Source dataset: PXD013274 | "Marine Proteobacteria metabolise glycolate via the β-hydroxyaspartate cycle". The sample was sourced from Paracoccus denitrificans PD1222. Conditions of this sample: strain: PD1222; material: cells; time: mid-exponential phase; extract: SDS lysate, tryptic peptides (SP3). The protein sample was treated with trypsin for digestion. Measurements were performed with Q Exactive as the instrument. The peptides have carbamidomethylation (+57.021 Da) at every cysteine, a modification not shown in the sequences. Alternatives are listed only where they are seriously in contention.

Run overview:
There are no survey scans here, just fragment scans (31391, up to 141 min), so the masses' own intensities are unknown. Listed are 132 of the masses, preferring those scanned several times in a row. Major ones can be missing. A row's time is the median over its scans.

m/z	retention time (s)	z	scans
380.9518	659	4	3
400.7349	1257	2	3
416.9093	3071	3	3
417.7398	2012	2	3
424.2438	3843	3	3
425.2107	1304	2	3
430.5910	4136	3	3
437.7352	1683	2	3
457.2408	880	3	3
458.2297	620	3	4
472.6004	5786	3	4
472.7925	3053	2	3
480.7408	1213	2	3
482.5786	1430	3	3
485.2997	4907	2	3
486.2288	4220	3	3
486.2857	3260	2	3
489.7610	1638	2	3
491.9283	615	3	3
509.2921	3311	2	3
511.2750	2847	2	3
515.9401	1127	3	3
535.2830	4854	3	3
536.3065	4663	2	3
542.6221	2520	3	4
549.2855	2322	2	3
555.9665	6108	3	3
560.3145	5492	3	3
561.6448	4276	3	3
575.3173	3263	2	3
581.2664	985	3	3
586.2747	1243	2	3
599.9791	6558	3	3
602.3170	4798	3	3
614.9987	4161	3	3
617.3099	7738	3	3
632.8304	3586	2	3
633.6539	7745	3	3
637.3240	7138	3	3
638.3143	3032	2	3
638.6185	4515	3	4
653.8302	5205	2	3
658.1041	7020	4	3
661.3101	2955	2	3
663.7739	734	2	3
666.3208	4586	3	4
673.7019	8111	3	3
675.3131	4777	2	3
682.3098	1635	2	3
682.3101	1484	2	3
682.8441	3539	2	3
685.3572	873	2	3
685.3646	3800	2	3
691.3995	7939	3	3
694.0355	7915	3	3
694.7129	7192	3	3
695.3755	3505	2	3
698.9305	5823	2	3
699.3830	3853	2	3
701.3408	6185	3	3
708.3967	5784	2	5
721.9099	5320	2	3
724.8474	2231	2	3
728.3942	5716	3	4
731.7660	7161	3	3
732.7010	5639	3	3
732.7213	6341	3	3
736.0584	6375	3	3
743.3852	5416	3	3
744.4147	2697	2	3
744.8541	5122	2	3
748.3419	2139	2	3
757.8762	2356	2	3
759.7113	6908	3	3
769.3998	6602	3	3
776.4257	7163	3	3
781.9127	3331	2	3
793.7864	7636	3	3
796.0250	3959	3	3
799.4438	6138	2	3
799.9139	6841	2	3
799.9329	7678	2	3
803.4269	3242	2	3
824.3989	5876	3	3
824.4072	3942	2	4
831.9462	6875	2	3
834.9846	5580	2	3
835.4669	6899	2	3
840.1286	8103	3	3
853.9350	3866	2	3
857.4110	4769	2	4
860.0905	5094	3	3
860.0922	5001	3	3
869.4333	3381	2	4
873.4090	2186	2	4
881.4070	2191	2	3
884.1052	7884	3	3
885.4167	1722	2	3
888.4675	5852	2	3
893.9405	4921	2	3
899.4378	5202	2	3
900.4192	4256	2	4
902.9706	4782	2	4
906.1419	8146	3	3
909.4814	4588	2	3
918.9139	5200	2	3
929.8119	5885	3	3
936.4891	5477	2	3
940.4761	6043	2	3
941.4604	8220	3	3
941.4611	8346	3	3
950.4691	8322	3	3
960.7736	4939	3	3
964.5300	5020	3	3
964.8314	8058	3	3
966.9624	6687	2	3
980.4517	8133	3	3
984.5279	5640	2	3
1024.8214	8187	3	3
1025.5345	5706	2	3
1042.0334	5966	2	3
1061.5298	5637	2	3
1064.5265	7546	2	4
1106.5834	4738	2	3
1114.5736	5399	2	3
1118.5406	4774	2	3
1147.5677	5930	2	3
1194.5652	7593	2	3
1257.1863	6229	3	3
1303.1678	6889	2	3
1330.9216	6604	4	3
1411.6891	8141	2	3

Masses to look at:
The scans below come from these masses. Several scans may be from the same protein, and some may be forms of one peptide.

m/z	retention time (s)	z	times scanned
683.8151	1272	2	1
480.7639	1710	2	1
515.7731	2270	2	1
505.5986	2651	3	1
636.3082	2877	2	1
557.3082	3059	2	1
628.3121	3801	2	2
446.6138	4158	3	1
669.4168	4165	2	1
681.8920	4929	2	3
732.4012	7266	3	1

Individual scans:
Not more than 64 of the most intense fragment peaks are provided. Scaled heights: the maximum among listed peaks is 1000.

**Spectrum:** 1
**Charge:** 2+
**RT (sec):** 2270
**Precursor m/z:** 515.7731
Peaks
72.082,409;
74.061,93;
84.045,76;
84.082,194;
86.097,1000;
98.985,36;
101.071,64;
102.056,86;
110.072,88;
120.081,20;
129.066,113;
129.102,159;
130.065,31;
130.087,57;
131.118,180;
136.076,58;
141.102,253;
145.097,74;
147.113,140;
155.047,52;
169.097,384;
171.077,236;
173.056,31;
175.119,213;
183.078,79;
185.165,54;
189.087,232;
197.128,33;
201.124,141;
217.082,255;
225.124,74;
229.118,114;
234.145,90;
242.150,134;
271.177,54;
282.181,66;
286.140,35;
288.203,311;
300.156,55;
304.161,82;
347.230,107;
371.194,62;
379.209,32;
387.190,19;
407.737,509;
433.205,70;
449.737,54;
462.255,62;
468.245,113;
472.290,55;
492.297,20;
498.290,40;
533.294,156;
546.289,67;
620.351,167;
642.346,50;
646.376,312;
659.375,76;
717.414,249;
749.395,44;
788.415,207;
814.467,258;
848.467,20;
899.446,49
Annotated peaks: 147.113: y1; 234.145: y2; 347.230: y3; 462.255: y4; 533.294: y5; 646.376: y6; 717.414: y7; 814.467: y8; 407.737: y8++; 217.082: b2; 129.102: y1-H2O; 130.087: y1-NH3; 74.061: a1; 189.087: a2; 286.140: a3; 141.102: int. PA-CO; 169.097: int. PA; 201.124: int. LS; 229.118: int. DL; 282.181: int. PAI; 300.156: int. IAD; 371.194: int. AIAD; 387.190: int. ADLS; 468.245: int. PAIAD; 84.082: immonium K-NH3; 86.097: immonium L/I
Candidate: TDPAIADLSK
P(correct): 0.99
Runners-up: none in contention
Source protein: Ribose-5-phosphate isomerase A (rpiA, A1B891)

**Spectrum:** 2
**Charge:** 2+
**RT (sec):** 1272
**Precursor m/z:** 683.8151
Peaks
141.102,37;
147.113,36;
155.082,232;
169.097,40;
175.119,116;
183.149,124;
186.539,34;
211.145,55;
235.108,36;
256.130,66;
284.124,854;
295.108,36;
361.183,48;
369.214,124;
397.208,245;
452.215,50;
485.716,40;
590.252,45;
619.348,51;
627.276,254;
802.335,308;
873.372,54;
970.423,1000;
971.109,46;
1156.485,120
Annotated peaks: 361.183: y3; 590.252: y5; 802.335: y7; 873.372: y8; 970.423: y9; 485.716: y9++; 1156.485: y11; 627.276: y12++; 211.145: b2; 397.208: b4; 183.149: a2; 369.214: a4; 141.102: int. PA-CO; 155.082: int. PG; 169.097: int. PA; 284.124: int. PGE; 452.215: int. PGEPA
Candidate: IPGEPAPDNDRDA
P(correct): 0.99
Runners-up: none in contention
Source protein: DNA gyrase inhibitor YacG (yacG, A1B2Z6)

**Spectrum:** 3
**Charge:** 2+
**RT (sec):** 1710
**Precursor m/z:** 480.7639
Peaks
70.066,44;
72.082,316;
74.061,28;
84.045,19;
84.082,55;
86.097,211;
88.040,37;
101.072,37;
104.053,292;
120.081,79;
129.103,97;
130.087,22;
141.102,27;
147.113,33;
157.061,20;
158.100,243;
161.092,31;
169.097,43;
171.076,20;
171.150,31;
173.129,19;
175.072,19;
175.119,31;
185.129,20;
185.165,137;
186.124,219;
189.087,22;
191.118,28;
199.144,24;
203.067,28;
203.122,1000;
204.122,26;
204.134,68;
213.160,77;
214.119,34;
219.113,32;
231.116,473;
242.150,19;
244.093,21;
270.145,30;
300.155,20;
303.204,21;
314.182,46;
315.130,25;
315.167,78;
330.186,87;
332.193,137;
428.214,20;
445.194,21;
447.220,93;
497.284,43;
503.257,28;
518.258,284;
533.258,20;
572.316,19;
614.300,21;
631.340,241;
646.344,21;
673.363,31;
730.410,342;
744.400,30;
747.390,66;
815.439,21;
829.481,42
Annotated peaks: 147.113: y1; 204.134: y2; 332.193: y3; 447.220: y4; 518.258: y5; 631.340: y6; 730.410: y7; 829.481: y8; 231.116: b2; 330.186: b3; 129.103: y1-H2O; 130.087: y1-NH3; 186.124: y2-H2O; 314.182: y3-H2O; 315.167: y3-NH3; 203.122: a2; 171.150: int. VV-CO; 185.129: int. IA; 185.165: int. VI-CO; 199.144: int. VV; 213.160: int. VI; 244.093: int. DQ; 300.155: int. IAD; 315.130: int. ADQ; 428.214: int. IADQ; 72.082: immonium V; 84.045: immonium Q-NH3; 84.082: immonium K-NH3; 86.097: immonium L/I; 88.040: immonium D; 101.072: immonium Q; 104.053: immonium M; 204.122: a2 iso1
Candidate: MVVIADQGK
P(correct): 0.99
Runners-up: none in contention
Source protein: Ribose-5-phosphate isomerase A (rpiA, A1B891)
Probably co-isolated: NVTIDDVGK (2+), giving 214.119: b2; 303.204: y3; 533.258: y5; 646.344: y6; 747.390: y7

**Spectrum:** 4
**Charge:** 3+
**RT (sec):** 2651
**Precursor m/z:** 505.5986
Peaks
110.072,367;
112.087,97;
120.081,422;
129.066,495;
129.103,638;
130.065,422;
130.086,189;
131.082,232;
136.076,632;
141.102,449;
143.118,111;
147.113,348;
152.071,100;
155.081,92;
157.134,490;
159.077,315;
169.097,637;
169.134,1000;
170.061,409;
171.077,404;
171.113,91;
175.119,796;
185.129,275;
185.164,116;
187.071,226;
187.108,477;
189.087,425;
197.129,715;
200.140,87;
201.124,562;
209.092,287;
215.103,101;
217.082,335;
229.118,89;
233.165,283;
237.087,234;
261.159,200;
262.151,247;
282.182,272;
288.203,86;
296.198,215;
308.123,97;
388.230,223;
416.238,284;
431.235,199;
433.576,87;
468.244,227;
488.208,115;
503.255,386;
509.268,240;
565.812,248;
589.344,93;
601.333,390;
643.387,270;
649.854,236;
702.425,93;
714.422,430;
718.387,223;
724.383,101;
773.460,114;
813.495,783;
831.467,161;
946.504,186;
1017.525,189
Compared with scan 1, this peptide measures about 484.24 Da heavier. The peaks in common include that scan's b2. Shifted by that mass, divided by the ion's charge: that scan's y2 to 718.387 (y7 here), y3 to 831.467 (y8 here), y4 to 946.504 (y9 here), y5 to 1017.525 (y10 here), y8++ to 649.854 (y13++ here).
Annotated peaks: 175.119: y1; 388.230: y4; 503.255: y5; 718.387: y7; 831.467: y8; 416.238: y8++; 946.504: y9; 1017.525: y10; 509.268: y10++; 565.812: y11++; 601.333: y12++; 649.854: y13++; 433.576: y13+++; 217.082: b2; 189.087: a2; 282.182: int. PAI; 468.244: int. PAIAD; 112.087: immonium R-NH3
Candidate: TDPAIADLSKDAAAR
P(correct): 0.99
Runners-up: none in contention
Source protein: Ribose-5-phosphate isomerase A (rpiA, A1B891)

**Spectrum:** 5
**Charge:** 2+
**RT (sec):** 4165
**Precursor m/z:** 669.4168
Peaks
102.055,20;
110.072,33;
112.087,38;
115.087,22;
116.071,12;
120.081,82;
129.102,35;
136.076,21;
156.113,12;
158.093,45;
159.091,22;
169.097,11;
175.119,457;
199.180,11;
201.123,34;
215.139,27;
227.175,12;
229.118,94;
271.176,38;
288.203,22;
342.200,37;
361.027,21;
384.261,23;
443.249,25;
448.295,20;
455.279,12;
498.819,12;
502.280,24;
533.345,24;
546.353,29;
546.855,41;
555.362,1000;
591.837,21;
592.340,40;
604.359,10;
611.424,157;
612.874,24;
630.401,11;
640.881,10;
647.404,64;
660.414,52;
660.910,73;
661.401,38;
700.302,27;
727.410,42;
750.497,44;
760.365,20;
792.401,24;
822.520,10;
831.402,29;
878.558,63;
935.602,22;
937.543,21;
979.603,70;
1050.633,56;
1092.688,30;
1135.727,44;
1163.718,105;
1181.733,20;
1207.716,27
Annotated peaks: 175.119: y1; 288.203: y2; 611.424: y5; 448.295: y7++; 498.819: y8++; 555.362: y9++; 612.874: y10++; 229.118: b2; 342.200: b3; 443.249: b4; 727.410: b6; 937.543: b8; 1050.633: b9; 1163.718: b10; 158.093: y1-NH3; 271.176: y2-NH3; 750.497: y6-NH3; 878.558: y7-NH3; 979.603: y8-NH3; 1092.688: y9-NH3; 546.353: y9-H2O++; 1207.716: y10-NH3; 604.359: y10-NH3++; 201.123: a2; 1135.727: a10; 660.414: precursor-H2O++; 660.910: precursor-NH3++; 199.180: int. IL-CO; 215.139: int. LT; 227.175: int. IL; 112.087: immonium R-NH3
Candidate: LDLTQRPILLR
P(correct): 0.99
Runners-up: none in contention
Source protein: Ribose-5-phosphate isomerase A (rpiA, A1B891)

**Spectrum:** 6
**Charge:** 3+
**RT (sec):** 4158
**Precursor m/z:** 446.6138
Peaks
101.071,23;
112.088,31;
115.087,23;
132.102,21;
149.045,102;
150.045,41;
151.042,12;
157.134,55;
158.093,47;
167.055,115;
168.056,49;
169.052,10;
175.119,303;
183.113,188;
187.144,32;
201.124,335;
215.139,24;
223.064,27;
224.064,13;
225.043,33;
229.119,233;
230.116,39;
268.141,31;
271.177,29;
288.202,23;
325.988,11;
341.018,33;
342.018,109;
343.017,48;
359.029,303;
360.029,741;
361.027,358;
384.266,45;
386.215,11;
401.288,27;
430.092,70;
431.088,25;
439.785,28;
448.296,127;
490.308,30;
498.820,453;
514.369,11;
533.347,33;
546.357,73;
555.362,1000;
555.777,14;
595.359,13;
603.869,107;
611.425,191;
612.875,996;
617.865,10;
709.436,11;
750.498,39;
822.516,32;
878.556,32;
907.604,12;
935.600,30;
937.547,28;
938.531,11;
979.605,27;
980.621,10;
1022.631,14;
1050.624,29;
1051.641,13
Same neutral mass as scan 5, at another charge and at about the same time. The peaks in common include that scan's b9, y1, y2, y5, y7++, y8++, y9++ and y10++.
Annotated peaks: 175.119: y1; 288.202: y2; 401.288: y3; 514.369: y4; 611.425: y5; 384.266: y6++; 448.296: y7++; 498.820: y8++; 555.362: y9++; 612.875: y10++; 229.119: b2; 937.547: b8; 1050.624: b9; 158.093: y1-NH3; 271.177: y2-NH3; 750.498: y6-NH3; 878.556: y7-NH3; 439.785: y7-NH3++; 979.605: y8-NH3; 490.308: y8-NH3++; 546.357: y9-H2O++; 603.869: y10-H2O++; 201.124: a2; 1022.631: a9; 187.144: int. LT-CO; 215.139: int. LT; 386.215: int. TQR; 101.071: immonium Q; 112.088: immonium R-NH3
Candidate: LDLTQRPILLR
P(correct): 0.99
Runners-up: none in contention
Source protein: Ribose-5-phosphate isomerase A (rpiA, A1B891)

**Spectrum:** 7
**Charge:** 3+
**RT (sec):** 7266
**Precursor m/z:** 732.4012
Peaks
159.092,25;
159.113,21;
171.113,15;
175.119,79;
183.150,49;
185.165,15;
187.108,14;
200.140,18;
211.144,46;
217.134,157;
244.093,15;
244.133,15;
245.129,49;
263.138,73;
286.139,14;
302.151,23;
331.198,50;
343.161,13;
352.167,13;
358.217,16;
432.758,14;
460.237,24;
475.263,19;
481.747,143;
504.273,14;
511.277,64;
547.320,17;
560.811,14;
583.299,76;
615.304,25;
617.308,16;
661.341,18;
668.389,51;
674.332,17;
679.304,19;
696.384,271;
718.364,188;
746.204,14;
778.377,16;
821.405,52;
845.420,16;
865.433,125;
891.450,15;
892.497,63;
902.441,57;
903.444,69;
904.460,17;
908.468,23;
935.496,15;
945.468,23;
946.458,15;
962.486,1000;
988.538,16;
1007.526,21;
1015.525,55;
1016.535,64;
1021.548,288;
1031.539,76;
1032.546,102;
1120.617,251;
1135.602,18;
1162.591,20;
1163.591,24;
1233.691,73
Annotated peaks: 175.119: y1; 475.263: y4; 661.341: y5; 718.364: y6; 865.433: y7; 962.486: y8; 481.747: y8++; 171.113: b2; 583.299: b5; 696.384: b6; 892.497: b8; 1021.548: b9; 511.277: b9++; 1120.617: b10; 560.811: b10++; 1233.691: b11; 945.468: y8-NH3; 1032.546: y18-H2O++; 668.389: a6; 183.150: int. LP-CO; 211.144: int. LP; 217.134: int. PF-CO; 245.129: int. PF; 302.151: int. PFG; 159.092: immonium W
Candidate: LGQFHLPVEVIPFGWQATR
P(correct): 0.90
Runners-up: none in contention
Source protein: Ribose-5-phosphate isomerase A (rpiA, A1B891)

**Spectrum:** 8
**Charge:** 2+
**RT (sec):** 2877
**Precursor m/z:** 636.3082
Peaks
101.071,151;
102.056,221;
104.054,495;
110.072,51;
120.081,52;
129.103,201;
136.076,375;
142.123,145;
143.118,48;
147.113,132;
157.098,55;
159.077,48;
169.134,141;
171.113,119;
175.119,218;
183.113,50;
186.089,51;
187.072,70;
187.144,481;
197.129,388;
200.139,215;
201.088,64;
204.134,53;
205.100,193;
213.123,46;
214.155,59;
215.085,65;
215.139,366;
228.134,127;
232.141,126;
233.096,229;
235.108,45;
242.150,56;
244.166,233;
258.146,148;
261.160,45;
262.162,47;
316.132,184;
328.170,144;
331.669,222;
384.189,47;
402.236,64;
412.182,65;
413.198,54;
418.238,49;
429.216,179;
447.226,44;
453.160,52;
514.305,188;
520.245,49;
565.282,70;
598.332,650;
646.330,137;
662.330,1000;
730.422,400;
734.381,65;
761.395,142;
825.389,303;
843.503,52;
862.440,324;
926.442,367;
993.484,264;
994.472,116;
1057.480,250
Annotated peaks: 175.119: y1; 232.141: y2; 418.238: y4; 565.282: y5; 662.330: y6; 331.669: y6++; 825.389: y7; 413.198: y7++; 926.442: y8; 1057.480: y9; 215.139: b2; 447.226: b4; 598.332: y6-CH4SO; 761.395: y7-CH4SO; 862.440: y8-CH4SO; 993.484: y9-CH4SO; 520.245: y9-H2O++; 197.129: b2-H2O; 328.170: b3-H2O; 429.216: b4-H2O; 187.144: a2; 129.103: int. VG-CO; 157.098: int. VG; 205.100: int. TM-CO; 215.085: int. TM-H2O; 233.096: int. TM; 104.054: immonium M; 136.076: immonium Y
Candidate: LTMTYPM[Oxidation]SVGR
P(correct): 0.99
Runners-up: none in contention
Source protein: Thioredoxin peroxidase (Pden_2756, A1B5P6)

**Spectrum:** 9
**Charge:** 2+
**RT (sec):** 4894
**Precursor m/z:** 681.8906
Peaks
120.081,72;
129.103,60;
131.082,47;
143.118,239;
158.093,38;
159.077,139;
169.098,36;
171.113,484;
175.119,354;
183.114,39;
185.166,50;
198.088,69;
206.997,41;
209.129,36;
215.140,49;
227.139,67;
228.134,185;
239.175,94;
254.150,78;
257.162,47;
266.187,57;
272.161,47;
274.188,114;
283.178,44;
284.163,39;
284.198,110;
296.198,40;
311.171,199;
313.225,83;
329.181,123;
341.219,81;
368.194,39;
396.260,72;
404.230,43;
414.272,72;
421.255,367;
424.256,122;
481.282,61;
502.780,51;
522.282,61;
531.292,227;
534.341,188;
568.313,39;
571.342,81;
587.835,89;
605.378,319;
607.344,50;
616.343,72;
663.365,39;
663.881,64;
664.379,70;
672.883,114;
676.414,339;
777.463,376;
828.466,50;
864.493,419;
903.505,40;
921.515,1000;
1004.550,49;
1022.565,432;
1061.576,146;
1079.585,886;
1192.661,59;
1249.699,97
Annotated peaks: 175.119: y1; 274.188: y2; 421.255: y3; 534.341: y4; 605.378: y5; 676.414: y6; 777.463: y7; 864.493: y8; 921.515: y9; 1022.565: y10; 1079.585: y11; 1192.661: y12; 1249.699: y13; 171.113: b2; 284.198: b3; 341.219: b4; 158.093: y1-NH3; 257.162: y2-NH3; 404.230: y3-NH3; 903.505: y9-H2O; 1004.550: y10-H2O; 502.780: y10-H2O++; 1061.576: y11-H2O; 531.292: y11-H2O++; 587.835: y12-H2O++; 616.343: y13-H2O++; 266.187: b3-H2O; 424.256: b5-H2O; 481.282: b6-H2O; 568.313: b7-H2O; 143.118: a2; 313.225: a4; 672.883: precursor-H2O++; 131.082: int. GT-CO; 159.077: int. GT; 228.134: int. GLG; 254.150: int. LGT-H2O; 272.161: int. LGT; 329.181: int. GLGT; 120.081: immonium F
Candidate: LGLGTGSTAAIFVR
P(correct): 0.99
Runners-up: none in contention
Source protein: Ribose-5-phosphate isomerase A (rpiA, A1B891)

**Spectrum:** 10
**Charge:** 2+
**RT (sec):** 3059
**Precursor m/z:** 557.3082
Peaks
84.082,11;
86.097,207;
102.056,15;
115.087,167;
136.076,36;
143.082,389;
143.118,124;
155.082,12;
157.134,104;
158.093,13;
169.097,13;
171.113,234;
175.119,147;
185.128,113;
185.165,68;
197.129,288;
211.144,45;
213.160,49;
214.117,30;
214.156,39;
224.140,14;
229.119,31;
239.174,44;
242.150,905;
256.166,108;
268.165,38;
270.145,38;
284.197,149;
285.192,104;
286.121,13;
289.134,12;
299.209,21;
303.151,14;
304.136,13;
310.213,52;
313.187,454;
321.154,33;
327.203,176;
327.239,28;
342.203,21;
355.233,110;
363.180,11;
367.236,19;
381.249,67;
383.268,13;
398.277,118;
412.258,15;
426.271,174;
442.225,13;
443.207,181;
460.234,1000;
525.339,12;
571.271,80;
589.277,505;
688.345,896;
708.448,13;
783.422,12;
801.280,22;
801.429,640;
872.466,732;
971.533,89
Annotated peaks: 175.119: y1; 363.180: y3; 460.234: y4; 589.277: y5; 688.345: y6; 801.429: y7; 872.466: y8; 971.533: y9; 143.082: b2; 242.150: b3; 313.187: b4; 426.271: b5; 525.339: b6; 158.093: y1-NH3; 289.134: y2-NH3; 442.225: y4-H2O; 443.207: y4-NH3; 571.271: y5-H2O; 783.422: y7-H2O; 224.140: b3-H2O; 115.087: a2; 214.156: a3; 285.192: a4; 398.277: a5; 143.118: int. AV-CO; 155.082: int. PG; 157.134: int. AL-CO; 171.113: int. AV; 185.128: int. AL; 185.165: int. LV-CO; 213.160: int. LV; 229.119: int. VE; 284.197: int. VAL; 286.121: int. PGM; 342.203: int. LVE; 355.233: int. AVAL; 383.268: int. VALV; 86.097: immonium L/I; 102.056: immonium E
Candidate: AAVALVEPGMR
P(correct): 0.99
Runners-up: none in contention
Source protein: Ribose-5-phosphate isomerase A (rpiA, A1B891)

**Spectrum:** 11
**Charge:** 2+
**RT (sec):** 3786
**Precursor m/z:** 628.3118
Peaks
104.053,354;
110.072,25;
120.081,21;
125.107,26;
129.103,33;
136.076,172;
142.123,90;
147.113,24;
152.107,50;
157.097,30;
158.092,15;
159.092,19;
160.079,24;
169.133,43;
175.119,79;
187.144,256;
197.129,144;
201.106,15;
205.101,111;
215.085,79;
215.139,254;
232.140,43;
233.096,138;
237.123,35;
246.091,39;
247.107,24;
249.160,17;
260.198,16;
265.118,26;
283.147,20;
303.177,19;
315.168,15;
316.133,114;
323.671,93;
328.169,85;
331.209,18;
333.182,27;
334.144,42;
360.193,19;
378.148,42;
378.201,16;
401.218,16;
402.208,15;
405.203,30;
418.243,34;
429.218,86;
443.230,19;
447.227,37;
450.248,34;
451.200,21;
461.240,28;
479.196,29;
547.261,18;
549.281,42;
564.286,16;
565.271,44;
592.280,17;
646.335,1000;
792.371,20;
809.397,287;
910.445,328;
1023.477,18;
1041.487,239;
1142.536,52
Compared with scan 8, this peptide measures about 15.99 Da lighter. Recurring here: that scan's b2, b4, y1, y2 and y4. Shifted by that mass, divided by the ion's charge: that scan's y5 to 549.281, y6 to 646.335, y6++ to 323.671, y7 to 809.397, y7++ to 405.203.
Annotated peaks: 175.119: y1; 232.140: y2; 331.209: y3; 418.243: y4; 549.281: y5; 646.335: y6; 323.671: y6++; 809.397: y7; 405.203: y7++; 910.445: y8; 1041.487: y9; 1142.536: y10; 215.139: b2; 447.227: b4; 158.092: y1-NH3; 401.218: y4-NH3; 792.371: y7-NH3; 1023.477: y9-H2O; 197.129: b2-H2O; 328.169: b3-H2O; 429.218: b4-H2O; 592.280: b5-H2O; 187.144: a2; 129.103: int. VG-CO; 157.097: int. VG; 205.101: int. TM-CO; 215.085: int. TM-H2O; 233.096: int. TM; 237.123: int. TY-CO; 247.107: int. TY-H2O; 265.118: int. TY; 316.133: int. PMS; 334.144: int. TMT; 479.196: int. YPMS; 104.053: immonium M; 136.076: immonium Y
Candidate: LTMTYPMSVGR
P(correct): 0.99
Runners-up: none in contention
Source protein: Thioredoxin peroxidase (Pden_2756, A1B5P6)

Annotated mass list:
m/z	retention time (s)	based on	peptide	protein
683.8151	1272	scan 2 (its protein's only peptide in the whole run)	IPGEPAPDNDRDA	yacG (rests on one peptide)
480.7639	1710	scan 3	MVVIADQGK	rpiA
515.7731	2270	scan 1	TDPAIADLSK	rpiA
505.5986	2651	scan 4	TDPAIADLSKDAAAR	rpiA
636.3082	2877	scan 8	LTMTYPM[Oxidation]SVGR	Thioredoxin peroxidase (A1B5P6)
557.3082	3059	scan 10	AAVALVEPGMR	rpiA
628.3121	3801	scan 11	LTMTYPMSVGR	Thioredoxin peroxidase (A1B5P6)
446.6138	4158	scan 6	LDLTQRPILLR	rpiA
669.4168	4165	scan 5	LDLTQRPILLR	rpiA
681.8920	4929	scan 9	LGLGTGSTAAIFVR	rpiA
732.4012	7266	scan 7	LGQFHLPVEVIPFGWQATR	rpiA

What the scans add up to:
- Scans 1, 3, 4, 5, 6, 7, 9 and 10: 7 peptides of Ribose-5-phosphate isomerase A (rpiA, A1B891). These scans cover residues 2-41, 120-128, 133-151 and 161-171 of its 241 residues.